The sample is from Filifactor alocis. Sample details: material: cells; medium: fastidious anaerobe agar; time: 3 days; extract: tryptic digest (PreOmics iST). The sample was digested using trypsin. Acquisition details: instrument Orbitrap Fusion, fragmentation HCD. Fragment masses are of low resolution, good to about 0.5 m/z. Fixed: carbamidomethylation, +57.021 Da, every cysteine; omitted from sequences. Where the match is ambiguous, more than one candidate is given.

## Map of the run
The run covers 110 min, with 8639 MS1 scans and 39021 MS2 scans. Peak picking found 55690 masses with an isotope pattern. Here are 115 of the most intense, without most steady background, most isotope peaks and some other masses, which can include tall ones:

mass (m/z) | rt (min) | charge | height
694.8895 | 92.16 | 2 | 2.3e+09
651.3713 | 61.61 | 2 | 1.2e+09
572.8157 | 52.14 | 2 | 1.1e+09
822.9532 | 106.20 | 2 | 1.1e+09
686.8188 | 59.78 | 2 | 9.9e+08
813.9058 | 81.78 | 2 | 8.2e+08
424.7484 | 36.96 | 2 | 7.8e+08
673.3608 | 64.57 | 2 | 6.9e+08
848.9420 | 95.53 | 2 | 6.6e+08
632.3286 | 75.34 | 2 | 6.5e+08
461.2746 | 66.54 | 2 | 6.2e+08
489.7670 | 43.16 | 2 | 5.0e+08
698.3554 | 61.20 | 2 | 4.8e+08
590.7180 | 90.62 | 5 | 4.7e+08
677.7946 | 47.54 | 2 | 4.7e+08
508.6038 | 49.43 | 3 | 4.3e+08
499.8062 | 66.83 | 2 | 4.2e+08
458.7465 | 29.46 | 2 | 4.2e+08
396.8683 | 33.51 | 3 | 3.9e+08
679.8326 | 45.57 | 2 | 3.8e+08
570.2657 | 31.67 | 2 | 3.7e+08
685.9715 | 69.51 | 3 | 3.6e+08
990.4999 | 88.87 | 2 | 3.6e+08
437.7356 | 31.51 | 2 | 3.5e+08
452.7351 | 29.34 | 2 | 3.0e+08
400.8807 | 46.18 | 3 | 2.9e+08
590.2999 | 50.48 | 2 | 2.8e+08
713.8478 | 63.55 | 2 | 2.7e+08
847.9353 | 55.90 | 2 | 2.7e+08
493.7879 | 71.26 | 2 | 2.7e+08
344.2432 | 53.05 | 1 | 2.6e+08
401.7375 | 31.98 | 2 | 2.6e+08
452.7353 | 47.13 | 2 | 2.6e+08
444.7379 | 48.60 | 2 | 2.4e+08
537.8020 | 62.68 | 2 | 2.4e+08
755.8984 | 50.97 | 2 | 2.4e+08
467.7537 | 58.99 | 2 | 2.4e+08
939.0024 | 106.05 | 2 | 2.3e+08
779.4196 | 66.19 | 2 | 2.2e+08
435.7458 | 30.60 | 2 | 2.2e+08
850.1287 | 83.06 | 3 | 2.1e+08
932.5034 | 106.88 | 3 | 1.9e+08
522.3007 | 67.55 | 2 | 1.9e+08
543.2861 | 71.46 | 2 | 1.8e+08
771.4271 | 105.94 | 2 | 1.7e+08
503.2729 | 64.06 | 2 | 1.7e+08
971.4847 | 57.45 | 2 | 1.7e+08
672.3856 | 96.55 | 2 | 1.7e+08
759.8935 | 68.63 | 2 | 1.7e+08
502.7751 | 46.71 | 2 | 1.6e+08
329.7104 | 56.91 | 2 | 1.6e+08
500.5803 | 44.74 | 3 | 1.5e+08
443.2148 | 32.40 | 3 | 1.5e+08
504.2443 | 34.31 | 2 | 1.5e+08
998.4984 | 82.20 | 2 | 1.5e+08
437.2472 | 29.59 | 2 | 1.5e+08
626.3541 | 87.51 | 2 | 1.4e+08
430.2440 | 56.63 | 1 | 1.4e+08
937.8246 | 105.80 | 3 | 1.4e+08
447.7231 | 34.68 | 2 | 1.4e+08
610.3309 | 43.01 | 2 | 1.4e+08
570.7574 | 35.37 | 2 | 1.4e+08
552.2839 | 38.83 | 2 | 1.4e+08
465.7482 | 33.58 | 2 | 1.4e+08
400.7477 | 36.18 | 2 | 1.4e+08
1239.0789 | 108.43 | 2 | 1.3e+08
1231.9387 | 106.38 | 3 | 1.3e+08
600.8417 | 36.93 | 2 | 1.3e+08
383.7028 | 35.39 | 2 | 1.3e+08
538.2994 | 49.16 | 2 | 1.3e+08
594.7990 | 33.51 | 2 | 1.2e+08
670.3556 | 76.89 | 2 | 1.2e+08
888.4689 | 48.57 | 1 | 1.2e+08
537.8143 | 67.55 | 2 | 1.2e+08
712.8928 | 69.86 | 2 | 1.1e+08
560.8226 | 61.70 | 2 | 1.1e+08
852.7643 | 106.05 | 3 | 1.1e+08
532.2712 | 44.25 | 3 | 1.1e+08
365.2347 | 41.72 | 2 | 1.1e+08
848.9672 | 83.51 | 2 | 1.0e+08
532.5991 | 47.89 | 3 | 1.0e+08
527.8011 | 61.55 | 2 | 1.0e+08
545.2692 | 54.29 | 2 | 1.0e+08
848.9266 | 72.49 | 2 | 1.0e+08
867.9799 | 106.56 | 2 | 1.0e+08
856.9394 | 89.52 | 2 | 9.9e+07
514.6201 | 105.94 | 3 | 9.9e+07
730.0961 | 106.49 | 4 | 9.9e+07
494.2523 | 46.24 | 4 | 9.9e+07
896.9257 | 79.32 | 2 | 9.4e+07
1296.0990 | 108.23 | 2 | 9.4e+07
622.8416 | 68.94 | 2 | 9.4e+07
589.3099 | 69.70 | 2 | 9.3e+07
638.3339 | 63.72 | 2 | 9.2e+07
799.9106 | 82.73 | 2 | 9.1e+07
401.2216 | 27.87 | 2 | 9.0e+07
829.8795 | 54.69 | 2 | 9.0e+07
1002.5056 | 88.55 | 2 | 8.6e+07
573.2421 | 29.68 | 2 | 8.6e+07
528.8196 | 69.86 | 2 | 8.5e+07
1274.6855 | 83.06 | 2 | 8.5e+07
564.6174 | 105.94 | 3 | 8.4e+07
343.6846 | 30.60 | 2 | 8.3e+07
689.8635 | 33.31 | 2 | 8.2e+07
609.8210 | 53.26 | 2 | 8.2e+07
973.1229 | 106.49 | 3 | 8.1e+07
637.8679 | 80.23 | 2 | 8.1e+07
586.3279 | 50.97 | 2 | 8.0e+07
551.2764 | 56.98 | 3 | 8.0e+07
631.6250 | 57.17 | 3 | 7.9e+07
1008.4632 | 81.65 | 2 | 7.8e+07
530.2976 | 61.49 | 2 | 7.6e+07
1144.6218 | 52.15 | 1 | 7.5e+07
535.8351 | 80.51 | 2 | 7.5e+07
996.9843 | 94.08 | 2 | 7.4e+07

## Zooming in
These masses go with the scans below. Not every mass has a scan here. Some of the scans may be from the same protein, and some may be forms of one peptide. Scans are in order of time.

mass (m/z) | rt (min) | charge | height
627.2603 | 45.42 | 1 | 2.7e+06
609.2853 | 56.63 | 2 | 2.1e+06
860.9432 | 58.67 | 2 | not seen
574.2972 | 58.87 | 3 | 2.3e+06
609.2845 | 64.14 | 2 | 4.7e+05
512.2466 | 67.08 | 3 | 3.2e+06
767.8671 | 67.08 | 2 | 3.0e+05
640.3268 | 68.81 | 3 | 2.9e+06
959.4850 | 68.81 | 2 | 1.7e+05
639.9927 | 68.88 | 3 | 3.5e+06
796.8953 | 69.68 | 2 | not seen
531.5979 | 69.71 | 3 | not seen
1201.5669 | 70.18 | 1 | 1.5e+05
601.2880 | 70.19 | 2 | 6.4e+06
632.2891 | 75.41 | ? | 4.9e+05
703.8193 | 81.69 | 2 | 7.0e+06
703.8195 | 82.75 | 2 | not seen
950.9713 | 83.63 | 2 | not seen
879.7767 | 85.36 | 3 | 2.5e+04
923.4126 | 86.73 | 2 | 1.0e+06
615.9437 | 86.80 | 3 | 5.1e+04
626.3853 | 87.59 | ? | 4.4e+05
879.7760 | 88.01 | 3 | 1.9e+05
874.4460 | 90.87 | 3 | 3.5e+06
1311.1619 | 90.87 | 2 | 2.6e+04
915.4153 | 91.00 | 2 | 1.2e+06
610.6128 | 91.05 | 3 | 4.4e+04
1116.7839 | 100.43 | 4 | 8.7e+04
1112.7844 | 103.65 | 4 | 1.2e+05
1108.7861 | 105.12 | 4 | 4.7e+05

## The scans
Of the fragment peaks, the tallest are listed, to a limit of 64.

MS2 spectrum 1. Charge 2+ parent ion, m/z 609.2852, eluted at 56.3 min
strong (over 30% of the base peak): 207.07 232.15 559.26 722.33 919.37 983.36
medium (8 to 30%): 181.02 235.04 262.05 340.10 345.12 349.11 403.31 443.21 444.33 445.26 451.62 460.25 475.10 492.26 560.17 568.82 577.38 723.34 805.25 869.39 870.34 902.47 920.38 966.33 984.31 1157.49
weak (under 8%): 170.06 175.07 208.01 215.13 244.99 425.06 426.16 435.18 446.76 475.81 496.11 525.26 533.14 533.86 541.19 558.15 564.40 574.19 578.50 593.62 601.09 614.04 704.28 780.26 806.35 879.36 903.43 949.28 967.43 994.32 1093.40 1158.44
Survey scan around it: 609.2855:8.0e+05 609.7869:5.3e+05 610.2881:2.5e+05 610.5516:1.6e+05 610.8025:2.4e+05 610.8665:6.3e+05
Interpreted peaks: 175.07 [y1] | 207.07 [a2] | 215.13 [y2-NH3] | 232.15 [y2] | 235.04 [b2] | 345.12 [y3] | 349.11 [b3] | 435.18 [y7++] | 444.33 [y4] | 445.26 [y4 isotope] | 492.26 [y8++] | 496.11 [b4] | 541.19 [y5-H2O] | 559.26 [y5] | 560.17 [y5 isotope] | 704.28 [y6-H2O] | 722.33 [y6] | 723.34 [y6 isotope] | 869.39 [y7] | 870.34 [y7 isotope] | 966.33 [y8-NH3] | 967.43 [y8-NH3 isotope] | 983.36 [y8] | 984.31 [y8 isotope]
Ranking:
* AYNM[Oxidation]YDVLGR 99%

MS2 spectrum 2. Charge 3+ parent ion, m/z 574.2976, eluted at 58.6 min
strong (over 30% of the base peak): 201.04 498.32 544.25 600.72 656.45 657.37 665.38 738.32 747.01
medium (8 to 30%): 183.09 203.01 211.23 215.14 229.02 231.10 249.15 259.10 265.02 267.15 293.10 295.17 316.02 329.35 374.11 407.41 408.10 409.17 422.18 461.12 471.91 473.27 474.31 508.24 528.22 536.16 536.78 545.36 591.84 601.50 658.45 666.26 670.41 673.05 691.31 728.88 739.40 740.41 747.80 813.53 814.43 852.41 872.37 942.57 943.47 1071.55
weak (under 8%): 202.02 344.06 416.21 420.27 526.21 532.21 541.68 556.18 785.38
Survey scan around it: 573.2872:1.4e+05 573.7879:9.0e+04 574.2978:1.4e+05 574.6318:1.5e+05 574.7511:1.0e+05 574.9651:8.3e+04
Interpreted peaks: 201.04 [a2] | 229.02 [b2] | 329.35 [y6++] | 374.11 [b3-H2O] | 407.41 [y8++] | 416.21 [y3] | 471.91 [y9++] | 473.27 [y4] | 474.31 [y4 isotope] | 498.32 [y13+++] | 526.21 [y5-H2O] | 536.78 [y10++] | 544.25 [y5] | 545.36 [y5 isotope] | 600.72 [y11++] | 656.45 [y12-H2O++] | 657.37 [y6] | 658.45 [y6 isotope] | 665.38 [y12++] | 747.01 [y13++] | 813.53 [y8] | 942.57 [y9] | 943.47 [y9 isotope] | 1071.55 [y10]
Ranking:
* EVYEEEEGVIAGIRK 99%

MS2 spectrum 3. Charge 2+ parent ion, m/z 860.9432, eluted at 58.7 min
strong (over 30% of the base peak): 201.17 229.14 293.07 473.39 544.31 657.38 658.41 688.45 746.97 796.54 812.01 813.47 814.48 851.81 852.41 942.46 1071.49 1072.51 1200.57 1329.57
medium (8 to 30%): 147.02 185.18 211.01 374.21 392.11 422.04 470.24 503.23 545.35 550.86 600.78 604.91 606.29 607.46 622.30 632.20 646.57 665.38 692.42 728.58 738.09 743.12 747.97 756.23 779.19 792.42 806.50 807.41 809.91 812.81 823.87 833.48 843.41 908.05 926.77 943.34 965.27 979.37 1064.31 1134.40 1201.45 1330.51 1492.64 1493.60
The same neutral mass as scan 2, at another charge and at about the same time. Recurring here: that scan's y5, y6, y8, y9, y10, y11++, y12++ and y13++.
Interpreted peaks: 147.02 [y1] | 201.17 [a2] | 211.01 [b2-H2O] | 229.14 [b2] | 374.21 [b3-H2O] | 392.11 [b3] | 473.39 [y4] | 503.23 [b4-H2O] | 544.31 [y5] | 545.35 [y5 isotope] | 600.78 [y11++] | 622.30 [a5] | 632.20 [b5-H2O] | 657.38 [y6] | 658.41 [y6 isotope] | 665.38 [y12++] | 746.97 [y13++] | 756.23 [y7] | 779.19 [b6] | 796.54 [y14++] | 813.47 [y8] | 814.48 [y8 isotope] | 851.81 [p-H2O++] | 908.05 [b7] | 942.46 [y9] | 943.34 [y9 isotope] | 965.27 [b8] | 1064.31 [b9] | 1071.49 [y10] | 1072.51 [y10 isotope] | 1200.57 [y11] | 1201.45 [y11 isotope] | 1329.57 [y12] | 1330.51 [y12 isotope] | 1492.64 [y13] | 1493.60 [y13 isotope]
Ranking:
* EVYEEEEGVIAGIRK 99%

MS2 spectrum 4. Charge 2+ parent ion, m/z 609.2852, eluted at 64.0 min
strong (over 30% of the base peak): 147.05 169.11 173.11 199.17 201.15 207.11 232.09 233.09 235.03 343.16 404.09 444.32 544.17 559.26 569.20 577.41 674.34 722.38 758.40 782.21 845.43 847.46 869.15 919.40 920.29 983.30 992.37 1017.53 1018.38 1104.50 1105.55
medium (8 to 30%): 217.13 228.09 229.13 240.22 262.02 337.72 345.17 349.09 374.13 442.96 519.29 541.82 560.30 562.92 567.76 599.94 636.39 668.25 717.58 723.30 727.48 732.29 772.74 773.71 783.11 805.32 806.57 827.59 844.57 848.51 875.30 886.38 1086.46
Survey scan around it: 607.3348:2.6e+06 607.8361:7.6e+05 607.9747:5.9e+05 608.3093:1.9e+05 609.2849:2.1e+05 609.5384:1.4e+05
The same precursor as scan 1, but 8 min later. Recurring here: scan 1's b2, b3, y2, y3, y4, y5, y6 and y8.
Interpreted peaks: 207.11 [a2] | 217.13 [b2-H2O] | 232.09 [y2] | 235.03 [b2] | 345.17 [y3] | 349.09 [b3] | 444.32 [y4] | 559.26 [y5] | 560.30 [y5 isotope] | 722.38 [y6] | 723.30 [y6 isotope] | 983.30 [y8]
Ranking:
* AYNM[Oxidation]YDVLGR 99%

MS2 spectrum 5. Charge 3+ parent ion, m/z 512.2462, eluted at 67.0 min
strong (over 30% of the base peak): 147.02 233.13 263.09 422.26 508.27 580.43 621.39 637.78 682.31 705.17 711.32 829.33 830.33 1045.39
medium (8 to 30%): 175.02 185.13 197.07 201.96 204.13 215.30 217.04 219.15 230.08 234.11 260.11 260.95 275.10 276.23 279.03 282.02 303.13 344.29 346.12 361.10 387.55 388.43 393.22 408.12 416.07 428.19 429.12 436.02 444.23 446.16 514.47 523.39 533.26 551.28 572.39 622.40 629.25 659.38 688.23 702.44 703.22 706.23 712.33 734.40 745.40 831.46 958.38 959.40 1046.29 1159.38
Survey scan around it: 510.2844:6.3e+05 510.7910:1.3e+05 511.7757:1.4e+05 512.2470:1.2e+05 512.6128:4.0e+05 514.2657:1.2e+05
Interpreted peaks: 147.02 [y1] | 233.13 [a2] | 260.95 [b2] | 275.10 [y2] | 422.26 [y3] | 523.39 [y8++] | 533.26 [y4-H2O] | 551.28 [y4] | 580.43 [y9++] | 637.78 [y10++] | 682.31 [y5] | 688.23 [b6-H2O] | 711.32 [y11++] | 829.33 [y6] | 830.33 [y6 isotope] | 958.38 [y7] | 959.40 [y7 isotope] | 1045.39 [y8] | 1046.29 [y8 isotope] | 1159.38 [y9]
Ranking:
* IFDNSEFMEFKK 99%

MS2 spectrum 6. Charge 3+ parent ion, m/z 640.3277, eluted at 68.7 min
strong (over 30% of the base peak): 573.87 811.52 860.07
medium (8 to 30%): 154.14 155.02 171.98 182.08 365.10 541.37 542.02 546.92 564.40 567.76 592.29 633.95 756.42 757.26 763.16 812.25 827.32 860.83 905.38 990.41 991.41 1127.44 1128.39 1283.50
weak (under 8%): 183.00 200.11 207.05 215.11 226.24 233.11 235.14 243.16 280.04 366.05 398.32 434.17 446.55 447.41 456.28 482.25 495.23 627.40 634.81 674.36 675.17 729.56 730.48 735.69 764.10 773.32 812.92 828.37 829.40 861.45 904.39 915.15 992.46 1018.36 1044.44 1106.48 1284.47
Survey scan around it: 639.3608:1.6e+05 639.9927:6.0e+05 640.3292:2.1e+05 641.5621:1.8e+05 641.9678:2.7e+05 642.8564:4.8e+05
Interpreted peaks: 171.98 [a2] | 182.08 [b2-H2O] | 200.11 [b2] | 235.14 [y3++] | 280.04 [b3-NH3] | 434.17 [b5-NH3] | 541.37 [y15+++] | 564.40 [y9++] | 573.87 [y16+++] | 627.40 [y5] | 674.36 [b8-H2O] | 756.42 [y6] | 763.16 [y14++] | 773.32 [b9-H2O] | 811.52 [y15++] | 827.32 [y7] | 828.37 [y7 isotope] | 860.07 [y16++] | 990.41 [y8] | 991.41 [y8 isotope] | 1127.44 [y9] | 1128.39 [y9 isotope] | 1283.50 [y11] | 1284.47 [y11 isotope]
Ranking:
* QAPPGAIGVHYAETGFFR at M+1 99%

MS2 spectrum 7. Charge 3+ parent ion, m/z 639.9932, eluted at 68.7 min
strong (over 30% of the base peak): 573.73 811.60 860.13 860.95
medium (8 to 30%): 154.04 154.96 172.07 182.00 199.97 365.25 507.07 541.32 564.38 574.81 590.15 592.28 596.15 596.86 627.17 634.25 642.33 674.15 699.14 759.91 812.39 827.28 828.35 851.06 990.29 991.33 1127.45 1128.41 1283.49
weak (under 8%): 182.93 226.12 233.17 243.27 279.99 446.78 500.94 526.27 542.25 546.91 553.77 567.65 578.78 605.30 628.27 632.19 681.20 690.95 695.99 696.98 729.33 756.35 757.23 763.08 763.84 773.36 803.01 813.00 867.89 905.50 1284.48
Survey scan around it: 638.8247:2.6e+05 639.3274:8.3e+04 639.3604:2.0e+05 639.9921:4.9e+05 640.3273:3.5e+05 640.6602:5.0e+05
Interpreted peaks: 172.07 [a2] | 182.00 [b2-H2O] | 199.97 [b2] | 279.99 [b3-NH3] | 526.27 [y4] | 541.32 [y15+++] | 564.38 [y9++] | 573.73 [y16+++] | 627.17 [y5] | 628.27 [y5 isotope] | 634.25 [p-H2O+++] | 642.33 [y11++] | 674.15 [b8-H2O] | 699.14 [y12++] | 756.35 [y6] | 763.08 [y14++] | 773.36 [b9-H2O] | 811.60 [y15++] | 827.28 [y7] | 851.06 [y16-H2O++] | 860.13 [y16++] | 990.29 [y8] | 991.33 [y8 isotope] | 1127.45 [y9] | 1283.49 [y11] | 1284.48 [y11 isotope]
Ranking:
* QAPPGAIGVHYAETGFFR 99%

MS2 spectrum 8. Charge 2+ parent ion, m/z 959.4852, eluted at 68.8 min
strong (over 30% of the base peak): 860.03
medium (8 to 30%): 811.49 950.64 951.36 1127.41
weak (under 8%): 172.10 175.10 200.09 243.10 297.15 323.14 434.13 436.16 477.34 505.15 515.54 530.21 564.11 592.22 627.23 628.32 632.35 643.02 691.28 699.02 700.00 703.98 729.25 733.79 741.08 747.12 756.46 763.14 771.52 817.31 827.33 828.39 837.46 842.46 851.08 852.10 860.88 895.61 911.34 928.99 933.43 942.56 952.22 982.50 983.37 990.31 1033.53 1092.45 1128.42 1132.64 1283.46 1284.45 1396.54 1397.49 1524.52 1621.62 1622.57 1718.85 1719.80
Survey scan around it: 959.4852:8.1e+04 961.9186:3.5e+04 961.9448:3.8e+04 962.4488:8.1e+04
Same neutral mass as scan 7, at another charge and at about the same time. Shared peaks include that scan's y5, y7, y8, y9, y9++, y11, y15++ and y16++.
Interpreted peaks: 564.11 [y9++] | 627.23 [y5] | 628.32 [y5 isotope] | 811.49 [y15++] | 827.33 [y7] | 828.39 [y7 isotope] | 860.03 [y16++] | 950.64 [p-H2O++] | 951.36 [p-NH3++] | 990.31 [y8] | 1127.41 [y9] | 1128.42 [y9 isotope] | 1283.46 [y11] | 1284.45 [y11 isotope] | 1396.54 [y12] | 1397.49 [y12 isotope] | 1621.62 [y15] | 1622.57 [y15 isotope]
Ranking:
* QAPPGAIGVHYAETGFFR 99%

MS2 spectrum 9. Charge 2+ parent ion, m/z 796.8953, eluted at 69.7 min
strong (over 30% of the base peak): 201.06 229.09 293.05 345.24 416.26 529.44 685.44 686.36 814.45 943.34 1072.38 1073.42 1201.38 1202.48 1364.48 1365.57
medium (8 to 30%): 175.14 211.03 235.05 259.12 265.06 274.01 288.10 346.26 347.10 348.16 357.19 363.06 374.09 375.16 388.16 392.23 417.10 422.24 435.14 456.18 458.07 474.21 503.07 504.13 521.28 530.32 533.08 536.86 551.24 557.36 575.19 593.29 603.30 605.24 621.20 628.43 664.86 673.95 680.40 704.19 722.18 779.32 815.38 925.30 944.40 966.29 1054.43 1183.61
Compared with scan 2, this peptide measures about 128.09 Da lighter. The peaks in common include scan 2's b2. Moved by the same mass: that scan's y3 to 288.10 (y2 here), y4 to 345.24 (y3 here), y5 to 416.26 (y4 here), y6 to 529.44 (y5 here), y8 to 685.44 (y7 here).
Interpreted peaks: 175.14 [y1] | 201.06 [a2] | 211.03 [b2-H2O] | 229.09 [b2] | 288.10 [y2] | 345.24 [y3] | 374.09 [b3-H2O] | 392.23 [b3] | 416.26 [y4] | 417.10 [y4 isotope] | 521.28 [b4] | 529.44 [y5] | 530.32 [y5 isotope] | 536.86 [y10++] | 628.43 [y6] | 685.44 [y7] | 686.36 [y7 isotope] | 779.32 [b6] | 814.45 [y8] | 815.38 [y8 isotope] | 943.34 [y9] | 944.40 [y9 isotope] | 1072.38 [y10] | 1073.42 [y10 isotope] | 1183.61 [y11-H2O] | 1364.48 [y12] | 1365.57 [y12 isotope]
Ranking:
* EVYEEEEGVIAGIR 99%

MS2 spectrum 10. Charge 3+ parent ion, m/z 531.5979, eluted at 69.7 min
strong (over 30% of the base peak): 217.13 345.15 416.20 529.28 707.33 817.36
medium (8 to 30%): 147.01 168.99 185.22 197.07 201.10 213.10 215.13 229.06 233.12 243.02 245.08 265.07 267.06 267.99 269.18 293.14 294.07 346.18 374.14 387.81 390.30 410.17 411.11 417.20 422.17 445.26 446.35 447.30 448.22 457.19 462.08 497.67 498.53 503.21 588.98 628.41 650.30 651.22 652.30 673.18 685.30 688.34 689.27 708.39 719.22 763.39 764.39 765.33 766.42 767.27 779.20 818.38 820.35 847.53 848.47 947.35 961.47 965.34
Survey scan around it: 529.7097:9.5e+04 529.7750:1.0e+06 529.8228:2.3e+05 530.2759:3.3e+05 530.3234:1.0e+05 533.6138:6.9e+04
Same neutral mass as scan 9, in a different charge state and at about the same time. Recurring here: that scan's b2, b6, y3, y4, y5, y6 and y7.
Interpreted peaks: 201.10 [a2] | 229.06 [b2] | 345.15 [y3] | 374.14 [b3-H2O] | 416.20 [y4] | 417.20 [y4 isotope] | 529.28 [y5] | 628.41 [y6] | 650.30 [b5] | 685.30 [y7] | 779.20 [b6] | 947.35 [b8-H2O] | 965.34 [b8]
Ranking:
* EVYEEEEGVIAGIR 99%

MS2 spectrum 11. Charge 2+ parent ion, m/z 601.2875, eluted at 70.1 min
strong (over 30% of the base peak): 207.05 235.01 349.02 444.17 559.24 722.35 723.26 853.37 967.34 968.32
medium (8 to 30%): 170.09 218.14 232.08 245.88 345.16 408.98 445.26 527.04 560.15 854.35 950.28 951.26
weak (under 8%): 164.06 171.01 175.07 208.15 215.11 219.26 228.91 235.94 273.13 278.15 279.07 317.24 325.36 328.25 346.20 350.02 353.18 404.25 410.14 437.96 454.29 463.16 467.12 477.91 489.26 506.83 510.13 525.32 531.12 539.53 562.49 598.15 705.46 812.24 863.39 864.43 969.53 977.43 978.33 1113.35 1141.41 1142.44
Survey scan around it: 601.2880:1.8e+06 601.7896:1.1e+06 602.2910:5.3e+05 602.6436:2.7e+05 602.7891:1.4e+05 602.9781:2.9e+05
Against scan 1, the neutral mass is about 16.00 Da lighter. Shared peaks include that scan's b2, b3, y1, y2, y3, y4, y5 and y6. Moved by the same mass: that scan's y7 to 853.37, y8 to 967.34.
Interpreted peaks: 175.07 [y1] | 207.05 [a2] | 215.11 [y2-NH3] | 232.08 [y2] | 235.01 [b2] | 345.16 [y3] | 349.02 [b3] | 350.02 [b3 isotope] | 444.17 [y4] | 445.26 [y4 isotope] | 463.16 [b4-NH3] | 559.24 [y5] | 560.15 [y5 isotope] | 722.35 [y6] | 723.26 [y6 isotope] | 853.37 [y7] | 854.35 [y7 isotope] | 950.28 [y8-NH3] | 951.26 [y8-NH3 isotope] | 967.34 [y8] | 968.32 [y8 isotope] | 1113.35 [y9-NH3]
Ranking:
* AYNMYDVLGR 99%

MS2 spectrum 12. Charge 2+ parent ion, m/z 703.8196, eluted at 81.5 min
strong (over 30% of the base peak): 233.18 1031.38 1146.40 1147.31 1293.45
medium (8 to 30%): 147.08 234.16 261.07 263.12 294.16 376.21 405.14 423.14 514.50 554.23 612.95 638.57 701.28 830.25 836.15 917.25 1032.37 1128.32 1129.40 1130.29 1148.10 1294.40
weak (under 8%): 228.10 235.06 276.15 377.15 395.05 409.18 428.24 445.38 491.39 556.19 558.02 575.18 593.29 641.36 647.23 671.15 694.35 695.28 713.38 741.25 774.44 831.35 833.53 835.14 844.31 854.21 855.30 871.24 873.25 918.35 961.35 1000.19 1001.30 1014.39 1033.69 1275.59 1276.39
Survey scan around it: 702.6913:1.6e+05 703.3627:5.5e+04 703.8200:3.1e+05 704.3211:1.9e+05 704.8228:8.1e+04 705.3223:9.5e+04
Against scan 5, the neutral mass is about 128.09 Da lighter. Shared peaks include that scan's b2 and y1. Shifted by that mass: that scan's y3 to 294.16 (y2 here), y4 to 423.14 (y3 here), y5 to 554.23 (y4 here), y6 to 701.28 (y5 here), y7 to 830.25 (y6 here).
Interpreted peaks: 147.08 [y1] | 233.18 [a2] | 261.07 [b2] | 276.15 [y2-H2O] | 294.16 [y2] | 376.21 [b3] | 405.14 [y3-H2O] | 423.14 [y3] | 554.23 [y4] | 647.23 [y10++] | 701.28 [y5] | 830.25 [y6] | 831.35 [y6 isotope] | 917.25 [y7] | 918.35 [y7 isotope] | 1014.39 [y8-NH3] | 1031.38 [y8] | 1032.37 [y8 isotope] | 1128.32 [y9-H2O] | 1129.40 [y9-NH3] | 1130.29 [y9-NH3 isotope] | 1146.40 [y9] | 1147.31 [y9 isotope] | 1275.59 [y10-H2O] | 1276.39 [y10-NH3] | 1293.45 [y10] | 1294.40 [y10 isotope]
Ranking:
* IFDNSEFMEFK 99%

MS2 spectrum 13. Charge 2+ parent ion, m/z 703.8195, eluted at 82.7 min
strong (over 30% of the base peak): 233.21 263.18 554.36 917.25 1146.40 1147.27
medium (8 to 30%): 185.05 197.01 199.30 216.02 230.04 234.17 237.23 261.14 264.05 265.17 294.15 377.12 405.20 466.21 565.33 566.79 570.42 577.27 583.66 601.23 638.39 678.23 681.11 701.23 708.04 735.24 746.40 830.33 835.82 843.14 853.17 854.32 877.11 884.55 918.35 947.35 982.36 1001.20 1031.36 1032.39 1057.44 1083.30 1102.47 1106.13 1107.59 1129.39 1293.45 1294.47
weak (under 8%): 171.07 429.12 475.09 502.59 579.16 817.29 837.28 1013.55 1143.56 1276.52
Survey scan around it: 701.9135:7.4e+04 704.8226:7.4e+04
The same precursor as scan 12. Recurring here: that scan's y2, y4, y5, y6, y7, y8, y9 and y10.
Interpreted peaks: 233.21 [a2] | 261.14 [b2] | 294.15 [y2] | 405.20 [y3-H2O] | 554.36 [y4] | 577.27 [b5] | 678.23 [a6] | 701.23 [y5] | 830.33 [y6] | 853.17 [b7] | 917.25 [y7] | 918.35 [y7 isotope] | 1013.55 [y8-H2O] | 1031.36 [y8] | 1129.39 [y9-NH3] | 1146.40 [y9] | 1147.27 [y9 isotope] | 1276.52 [y10-NH3] | 1293.45 [y10] | 1294.47 [y10 isotope]
Ranking:
* IFDNSEFMEFK 99%

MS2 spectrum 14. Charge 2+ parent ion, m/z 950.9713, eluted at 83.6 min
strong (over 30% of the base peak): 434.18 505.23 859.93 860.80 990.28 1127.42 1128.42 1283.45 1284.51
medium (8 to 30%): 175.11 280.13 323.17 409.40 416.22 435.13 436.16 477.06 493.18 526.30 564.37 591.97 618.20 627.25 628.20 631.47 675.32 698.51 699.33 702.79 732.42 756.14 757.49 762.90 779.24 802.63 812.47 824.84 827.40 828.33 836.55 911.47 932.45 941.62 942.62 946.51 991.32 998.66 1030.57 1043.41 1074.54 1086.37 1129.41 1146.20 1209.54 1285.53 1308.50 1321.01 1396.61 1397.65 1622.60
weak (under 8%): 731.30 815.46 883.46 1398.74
Compared with scan 8, the neutral mass is about 17.03 Da lighter. Shared peaks include scan 8's y5, y7, y8, y9, y11, y12 and y16++.
Interpreted peaks: 175.11 [y1] | 280.13 [b3] | 416.22 [b5-H2O] | 434.18 [b5] | 435.13 [b5 isotope] | 505.23 [b6] | 526.30 [y4] | 564.37 [y9++ or b12-H2O++] | 618.20 [b7] | 627.25 [y5] | 675.32 [b8] | 762.90 [y14++] | 827.40 [y7] | 828.33 [y7 isotope] | 859.93 [y16++] | 883.46 [a10] | 911.47 [b10] | 990.28 [y8] | 991.32 [y8 isotope] | 1074.54 [b11] | 1127.42 [y9] | 1209.54 [y10-NH3] | 1283.45 [y11] | 1284.51 [y11 isotope] | 1396.61 [y12]
Ranking:
* [Gln->pyro-Glu]-QAPPGAIGVHYAETGFFR 99%

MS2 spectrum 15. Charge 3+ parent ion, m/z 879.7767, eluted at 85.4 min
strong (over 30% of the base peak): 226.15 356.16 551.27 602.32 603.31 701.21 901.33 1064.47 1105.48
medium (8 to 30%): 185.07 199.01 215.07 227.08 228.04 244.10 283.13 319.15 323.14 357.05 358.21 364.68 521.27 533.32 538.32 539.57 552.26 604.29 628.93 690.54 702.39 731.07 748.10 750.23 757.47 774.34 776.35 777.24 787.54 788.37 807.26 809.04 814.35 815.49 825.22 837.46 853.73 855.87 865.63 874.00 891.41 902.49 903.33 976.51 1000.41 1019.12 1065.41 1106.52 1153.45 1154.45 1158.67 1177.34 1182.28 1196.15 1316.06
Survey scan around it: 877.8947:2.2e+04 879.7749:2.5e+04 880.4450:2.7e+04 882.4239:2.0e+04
Interpreted peaks: 215.07 [b2] | 226.15 [y2-H2O] | 244.10 [y2] | 701.21 [y6] | 702.39 [y6 isotope] | 731.07 [b13++] | 787.54 [b14++] | 814.35 [y7] | 815.49 [y7 isotope] | 874.00 [p-H2O+++] | 901.33 [y8] | 902.49 [y8 isotope] | 903.33 [b16-H2O++] | 1064.47 [y9] | 1065.41 [y9 isotope] | 1105.48 [b10] | 1106.52 [b10 isotope] | 1154.45 [y20++]
Ranking:
* VDDPKPPQLDPEELYSIVPM[Oxidation]NPK 99%

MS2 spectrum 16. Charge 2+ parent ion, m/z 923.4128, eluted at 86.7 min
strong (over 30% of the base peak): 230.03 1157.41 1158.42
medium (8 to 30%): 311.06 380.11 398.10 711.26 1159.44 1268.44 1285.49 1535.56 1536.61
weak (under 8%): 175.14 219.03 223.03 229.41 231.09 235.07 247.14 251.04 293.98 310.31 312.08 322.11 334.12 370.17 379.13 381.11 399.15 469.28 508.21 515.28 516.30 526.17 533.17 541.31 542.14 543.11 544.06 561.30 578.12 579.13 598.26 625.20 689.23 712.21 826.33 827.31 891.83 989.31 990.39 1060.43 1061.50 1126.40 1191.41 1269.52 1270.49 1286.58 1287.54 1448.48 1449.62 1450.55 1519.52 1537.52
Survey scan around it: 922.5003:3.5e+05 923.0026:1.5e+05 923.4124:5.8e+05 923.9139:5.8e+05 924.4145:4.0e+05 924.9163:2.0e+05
Interpreted peaks: 175.14 [y1] | 311.06 [b2] | 322.11 [y2] | 370.17 [a3] | 380.11 [b3-H2O] | 381.11 [b3-H2O isotope] | 398.10 [b3] | 399.15 [b3 isotope] | 469.28 [y3] | 533.17 [a4] | 543.11 [b4-H2O] | 544.06 [b4-H2O isotope] | 598.26 [y4] | 689.23 [b5] | 711.26 [y5] | 712.21 [y5 isotope] | 826.33 [y6] | 827.31 [y6 isotope] | 989.31 [y7] | 990.39 [y7 isotope] | 1060.43 [y8] | 1061.50 [y8 isotope] | 1157.41 [y9] | 1158.42 [y9 isotope] | 1268.44 [y10-NH3] | 1269.52 [y10-NH3 isotope] | 1285.49 [y10] | 1286.58 [y10 isotope] | 1448.48 [y11] | 1449.62 [y11 isotope] | 1535.56 [y12] | 1536.61 [y12 isotope]
Ranking:
* YM[Oxidation]SYQPAYDLEFFR 99%

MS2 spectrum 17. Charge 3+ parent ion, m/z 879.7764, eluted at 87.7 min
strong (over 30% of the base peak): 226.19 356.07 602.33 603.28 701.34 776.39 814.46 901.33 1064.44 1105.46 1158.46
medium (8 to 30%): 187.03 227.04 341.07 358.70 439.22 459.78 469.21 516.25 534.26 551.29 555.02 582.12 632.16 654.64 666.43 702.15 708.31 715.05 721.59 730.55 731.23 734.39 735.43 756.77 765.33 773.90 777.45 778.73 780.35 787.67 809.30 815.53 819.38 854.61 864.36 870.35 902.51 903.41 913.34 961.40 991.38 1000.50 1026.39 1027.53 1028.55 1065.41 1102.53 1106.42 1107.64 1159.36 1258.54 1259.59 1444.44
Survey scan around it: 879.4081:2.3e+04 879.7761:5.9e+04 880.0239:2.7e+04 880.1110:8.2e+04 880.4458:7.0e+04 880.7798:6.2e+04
The same precursor as scan 15, but 2 min later. Shared peaks include scan 15's b10, b14++, y6, y7, y8 and y9.
Interpreted peaks: 187.03 [a2] | 226.19 [y2-H2O] | 341.07 [y3-NH3] | 439.22 [b8++] | 555.02 [b5] | 602.33 [y5] | 603.28 [y5 isotope] | 666.43 [b12++] | 701.34 [y6] | 702.15 [y6 isotope] | 731.23 [b7-H2O or b13++] | 787.67 [b14++] | 814.46 [y7] | 815.53 [y7 isotope] | 901.33 [y8] | 902.51 [y8 isotope] | 903.41 [b16-H2O++] | 1064.44 [y9] | 1065.41 [y9 isotope] | 1105.46 [b10] | 1106.42 [b10 isotope]
Ranking:
* VDDPKPPQLDPEELYSIVPM[Oxidation]NPK 99%

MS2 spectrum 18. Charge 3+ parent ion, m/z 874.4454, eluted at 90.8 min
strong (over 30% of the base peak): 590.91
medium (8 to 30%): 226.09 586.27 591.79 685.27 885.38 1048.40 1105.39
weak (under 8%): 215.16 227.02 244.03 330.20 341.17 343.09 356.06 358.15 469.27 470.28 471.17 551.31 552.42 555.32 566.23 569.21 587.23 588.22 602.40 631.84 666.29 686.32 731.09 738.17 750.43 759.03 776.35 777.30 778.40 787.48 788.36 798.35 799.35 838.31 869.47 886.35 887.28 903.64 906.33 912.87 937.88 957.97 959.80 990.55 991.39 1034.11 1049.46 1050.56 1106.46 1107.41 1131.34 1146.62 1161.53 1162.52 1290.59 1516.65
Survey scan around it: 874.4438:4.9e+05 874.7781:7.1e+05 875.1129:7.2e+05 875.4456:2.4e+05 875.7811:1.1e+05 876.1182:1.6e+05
Compared with scan 17, this peptide measures about 15.99 Da lighter. Shared peaks include scan 17's b10, b12++ and b14++. Shifted by that mass: scan 17's y5 to 586.27, y6 to 685.27, y7 to 798.35, y8 to 885.38, y9 to 1048.40.
Interpreted peaks: 226.09 [y2-H2O] | 244.03 [y2] | 341.17 [y3-NH3] | 343.09 [y6++] | 358.15 [y3] | 569.21 [y5-NH3] | 586.27 [y5] | 587.23 [y5 isotope] | 666.29 [b12++] | 685.27 [y6] | 686.32 [y6 isotope] | 787.48 [b14++] | 798.35 [y7] | 799.35 [y7 isotope] | 885.38 [y8] | 886.35 [y8 isotope] | 912.87 [b16++] | 1034.11 [y18++] | 1048.40 [y9] | 1049.46 [y9 isotope] | 1105.39 [b10] | 1106.46 [b10 isotope] | 1161.53 [y10] | 1162.52 [y10 isotope] | 1290.59 [y11] | 1516.65 [y13]
Ranking:
* VDDPKPPQLDPEELYSIVPMNPK 99%

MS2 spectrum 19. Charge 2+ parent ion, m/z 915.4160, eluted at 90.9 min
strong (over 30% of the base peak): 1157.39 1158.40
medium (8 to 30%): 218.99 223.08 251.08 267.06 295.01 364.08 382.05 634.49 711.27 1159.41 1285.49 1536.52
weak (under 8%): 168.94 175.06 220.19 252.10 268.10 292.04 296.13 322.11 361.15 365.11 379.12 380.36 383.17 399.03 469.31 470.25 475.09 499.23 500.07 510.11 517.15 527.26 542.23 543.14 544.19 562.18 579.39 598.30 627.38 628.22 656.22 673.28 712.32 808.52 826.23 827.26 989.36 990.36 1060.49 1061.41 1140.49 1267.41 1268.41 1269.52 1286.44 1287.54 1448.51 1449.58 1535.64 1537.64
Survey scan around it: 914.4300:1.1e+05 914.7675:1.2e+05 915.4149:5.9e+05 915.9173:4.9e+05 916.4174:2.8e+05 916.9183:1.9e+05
Against scan 16, this peptide measures about 15.99 Da lighter. Shared peaks include scan 16's y5, y6, y7, y8, y9, y10, y11 and y12. Moved by the same mass: that scan's b2 to 295.01, b3 to 382.05.
Interpreted peaks: 175.06 [y1] | 267.06 [a2] | 295.01 [b2] | 322.11 [y2] | 364.08 [b3-H2O] | 365.11 [b3-H2O isotope] | 382.05 [b3] | 383.17 [b3 isotope] | 469.31 [y3] | 470.25 [y3 isotope] | 517.15 [a4] | 579.39 [y9++] | 598.30 [y4] | 634.49 [y10-H2O++] | 656.22 [b5-NH3] | 711.27 [y5] | 712.32 [y5 isotope] | 826.23 [y6] | 827.26 [y6 isotope] | 989.36 [y7] | 990.36 [y7 isotope] | 1060.49 [y8] | 1061.41 [y8 isotope] | 1140.49 [y9-NH3] | 1157.39 [y9] | 1158.40 [y9 isotope] | 1267.41 [y10-H2O] | 1268.41 [y10-NH3] | 1269.52 [y10-NH3 isotope] | 1285.49 [y10] | 1286.44 [y10 isotope] | 1448.51 [y11] | 1449.58 [y11 isotope] | 1535.64 [y12] | 1536.52 [y12 isotope]
Ranking:
* YMSYQPAYDLEFFR 99%

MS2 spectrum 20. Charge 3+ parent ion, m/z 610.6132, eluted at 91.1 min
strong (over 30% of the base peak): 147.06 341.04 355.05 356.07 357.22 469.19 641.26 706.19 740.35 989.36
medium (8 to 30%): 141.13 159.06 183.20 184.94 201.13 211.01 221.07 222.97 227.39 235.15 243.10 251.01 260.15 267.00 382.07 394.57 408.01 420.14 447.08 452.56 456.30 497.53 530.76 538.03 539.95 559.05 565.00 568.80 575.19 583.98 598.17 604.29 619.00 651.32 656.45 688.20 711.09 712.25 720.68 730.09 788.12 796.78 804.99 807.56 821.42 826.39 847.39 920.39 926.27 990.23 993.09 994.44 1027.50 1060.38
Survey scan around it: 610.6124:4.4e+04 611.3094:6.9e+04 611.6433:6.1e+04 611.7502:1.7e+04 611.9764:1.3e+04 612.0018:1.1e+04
The same neutral mass as scan 19, in a different charge state and at about the same time. Shared peaks include scan 19's b3, y3, y4, y6, y7 and y8.
Interpreted peaks: 235.15 [y3++] | 267.00 [a2] | 382.07 [b3] | 469.19 [y3] | 530.76 [y8++] | 598.17 [y4] | 826.39 [y6] | 989.36 [y7] | 990.23 [y7 isotope] | 1060.38 [y8]
Ranking:
* YMSYQPAYDLEFFR 98%

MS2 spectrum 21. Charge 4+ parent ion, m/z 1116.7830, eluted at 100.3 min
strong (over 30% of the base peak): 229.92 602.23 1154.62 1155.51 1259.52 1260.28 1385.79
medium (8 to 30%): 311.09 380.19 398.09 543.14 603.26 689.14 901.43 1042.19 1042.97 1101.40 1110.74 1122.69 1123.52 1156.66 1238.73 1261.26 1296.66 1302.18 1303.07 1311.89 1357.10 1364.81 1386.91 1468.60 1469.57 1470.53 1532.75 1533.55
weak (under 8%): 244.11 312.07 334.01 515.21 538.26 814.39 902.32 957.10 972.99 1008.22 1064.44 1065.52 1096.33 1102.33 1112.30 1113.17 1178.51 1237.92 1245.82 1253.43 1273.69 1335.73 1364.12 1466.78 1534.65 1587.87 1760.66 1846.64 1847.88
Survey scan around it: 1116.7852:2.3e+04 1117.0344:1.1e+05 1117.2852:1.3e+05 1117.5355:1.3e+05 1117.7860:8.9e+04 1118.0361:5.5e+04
Against scan 15, this peptide measures about 1826.79 Da heavier. Shared peaks include scan 15's y2, y7, y8, y9 and y20++.
Interpreted peaks: 244.11 [y2] | 311.09 [b2] | 380.19 [b3-H2O] | 398.09 [b3] | 543.14 [b4-H2O] | 602.23 [y5] | 603.26 [y5 isotope] | 689.14 [b5] | 814.39 [y7] | 901.43 [y8] | 902.32 [y8 isotope] | 1042.19 [y18++] | 1064.44 [y9] | 1110.74 [y28+++] | 1112.30 [p-H2O++++] | 1154.62 [y20++] | 1259.52 [y32+++] | 1302.18 [y33+++] | 1385.79 [y35+++] | 1466.78 [b24++] | 1532.75 [y13] | 1533.55 [y13 isotope] | 1760.66 [y15]
Ranking:
* YM[Oxidation]SYQPAYDLEFFRVDDPKPPQLDPEELYSIVPM[Oxidation]NPK 90%

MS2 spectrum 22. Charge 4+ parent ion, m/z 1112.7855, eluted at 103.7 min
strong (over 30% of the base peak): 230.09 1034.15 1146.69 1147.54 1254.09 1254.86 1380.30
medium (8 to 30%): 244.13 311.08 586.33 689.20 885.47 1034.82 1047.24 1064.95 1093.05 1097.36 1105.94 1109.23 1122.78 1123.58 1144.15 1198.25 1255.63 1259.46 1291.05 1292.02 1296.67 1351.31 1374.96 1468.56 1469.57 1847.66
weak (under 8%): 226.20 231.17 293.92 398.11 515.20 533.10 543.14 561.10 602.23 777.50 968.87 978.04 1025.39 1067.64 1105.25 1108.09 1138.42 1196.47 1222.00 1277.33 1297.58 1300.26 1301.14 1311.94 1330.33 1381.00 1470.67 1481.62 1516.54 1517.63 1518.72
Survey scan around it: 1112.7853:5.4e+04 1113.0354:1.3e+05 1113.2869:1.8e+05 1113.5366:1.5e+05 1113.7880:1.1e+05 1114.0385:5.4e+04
Against scan 21, the neutral mass is about 15.99 Da lighter. The peaks in common include scan 21's b2, b3, b5 and y2. Moved by the same mass, divided by the ion's charge: scan 21's y5 to 586.33, y8 to 885.47, y18++ to 1034.15, y20++ to 1146.69, y28+++ to 1105.25.
Interpreted peaks: 226.20 [y2-H2O] | 244.13 [y2] | 311.08 [b2] | 398.11 [b3] | 533.10 [a4] | 543.14 [b4-H2O] | 561.10 [b4] | 586.33 [y5] | 689.20 [b5] | 885.47 [y8] | 1034.15 [y18++] | 1067.64 [y27+++] | 1105.25 [y28+++] | 1146.69 [y20++] | 1198.25 [y30+++] | 1254.09 [y32+++] | 1296.67 [y33+++] | 1351.31 [y34+++] | 1380.30 [y35+++ or y24-H2O++]
Ranking:
* YM[Oxidation]SYQPAYDLEFFRVDDPKPPQLDPEELYSIVPMNPK 90%

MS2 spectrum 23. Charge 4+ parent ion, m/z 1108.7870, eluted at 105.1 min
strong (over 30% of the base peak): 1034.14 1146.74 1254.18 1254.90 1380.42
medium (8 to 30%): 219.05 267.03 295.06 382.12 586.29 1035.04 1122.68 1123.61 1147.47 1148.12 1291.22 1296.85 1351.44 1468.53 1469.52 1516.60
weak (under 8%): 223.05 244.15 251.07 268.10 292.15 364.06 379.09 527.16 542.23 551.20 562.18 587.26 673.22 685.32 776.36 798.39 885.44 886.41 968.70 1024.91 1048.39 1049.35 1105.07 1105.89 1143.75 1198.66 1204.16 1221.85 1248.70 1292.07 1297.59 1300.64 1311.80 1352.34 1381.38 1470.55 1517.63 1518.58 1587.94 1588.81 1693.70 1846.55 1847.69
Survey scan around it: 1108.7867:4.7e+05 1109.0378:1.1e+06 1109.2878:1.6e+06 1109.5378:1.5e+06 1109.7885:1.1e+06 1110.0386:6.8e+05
Against scan 22, this peptide measures about 15.99 Da lighter. The peaks in common include scan 22's y2, y5, y8, y18++, y20++, y32+++, y33+++ and y34+++. Moved by the same mass: scan 22's b2 to 295.06, b3 to 382.12, b5 to 673.22.
Interpreted peaks: 244.15 [y2] | 267.03 [a2] | 295.06 [b2] | 364.06 [b3-H2O] | 382.12 [b3] | 527.16 [b4-H2O] | 586.29 [y5] | 587.26 [y5 isotope] | 673.22 [b5] | 685.32 [y6] | 798.39 [y7] | 885.44 [y8] | 886.41 [y8 isotope] | 1034.14 [y18++] | 1146.74 [y20++] | 1204.16 [y21++] | 1221.85 [y31+++] | 1254.18 [y32+++] | 1296.85 [y33+++] | 1351.44 [y34+++] | 1380.42 [y35+++ or y24-H2O++] | 1516.60 [y13] | 1517.63 [y13 isotope]
Ranking:
* YMSYQPAYDLEFFRVDDPKPPQLDPEELYSIVPMNPK 99%

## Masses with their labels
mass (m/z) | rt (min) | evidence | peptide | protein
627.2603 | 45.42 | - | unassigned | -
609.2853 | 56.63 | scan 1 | AYNM[Oxidation]YDVLGR | gcdA
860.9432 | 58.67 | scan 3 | EVYEEEEGVIAGIRK | gcdA
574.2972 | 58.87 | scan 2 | EVYEEEEGVIAGIRK | gcdA
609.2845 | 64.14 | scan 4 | AYNM[Oxidation]YDVLGR | gcdA
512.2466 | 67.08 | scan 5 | IFDNSEFMEFKK | gcdA
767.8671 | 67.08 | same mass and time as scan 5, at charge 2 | IFDNSEFMEFKK | gcdA
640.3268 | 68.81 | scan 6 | QAPPGAIGVHYAETGFFR at M+1 | gcdA
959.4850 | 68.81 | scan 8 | QAPPGAIGVHYAETGFFR | gcdA
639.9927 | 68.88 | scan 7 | QAPPGAIGVHYAETGFFR | gcdA
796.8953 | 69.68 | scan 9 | EVYEEEEGVIAGIR | gcdA
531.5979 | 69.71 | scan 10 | EVYEEEEGVIAGIR | gcdA
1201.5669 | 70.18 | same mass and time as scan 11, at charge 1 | AYNMYDVLGR | gcdA
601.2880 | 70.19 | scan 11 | AYNMYDVLGR | gcdA
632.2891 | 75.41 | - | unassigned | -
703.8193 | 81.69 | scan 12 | IFDNSEFMEFK | gcdA
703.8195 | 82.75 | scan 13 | IFDNSEFMEFK | gcdA
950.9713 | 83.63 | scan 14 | [Gln->pyro-Glu]-QAPPGAIGVHYAETGFFR | gcdA
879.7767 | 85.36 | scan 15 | VDDPKPPQLDPEELYSIVPM[Oxidation]NPK | gcdA
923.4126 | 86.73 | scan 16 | YM[Oxidation]SYQPAYDLEFFR | gcdA
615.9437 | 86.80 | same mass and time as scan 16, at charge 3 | YM[Oxidation]SYQPAYDLEFFR | gcdA
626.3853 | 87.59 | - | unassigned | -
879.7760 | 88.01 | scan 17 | VDDPKPPQLDPEELYSIVPM[Oxidation]NPK | gcdA
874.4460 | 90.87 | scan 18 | VDDPKPPQLDPEELYSIVPMNPK | gcdA
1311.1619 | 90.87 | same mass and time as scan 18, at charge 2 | VDDPKPPQLDPEELYSIVPMNPK | gcdA
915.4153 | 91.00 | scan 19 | YMSYQPAYDLEFFR | gcdA
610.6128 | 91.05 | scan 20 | YMSYQPAYDLEFFR | gcdA
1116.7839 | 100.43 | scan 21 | YM[Oxidation]SYQPAYDLEFFRVDDPKPPQLDPEELYSIVPM[Oxidation]NPK | gcdA
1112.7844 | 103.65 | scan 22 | YM[Oxidation]SYQPAYDLEFFRVDDPKPPQLDPEELYSIVPMNPK | gcdA
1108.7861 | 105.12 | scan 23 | YMSYQPAYDLEFFRVDDPKPPQLDPEELYSIVPMNPK | gcdA

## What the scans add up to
- Scans 1, 2, 3, 4, 5, 6, 7, 8, 9, 10, 11, 12, 13, 14, 15, 16, 17, 18, 19, 20, 21, 22 and 23: 9 peptides of Glutaconyl-CoA decarboxylase subunit alpha (gcdA, D6GTN3). These scans cover residues 249-318 and 320-341 of its 585 residues.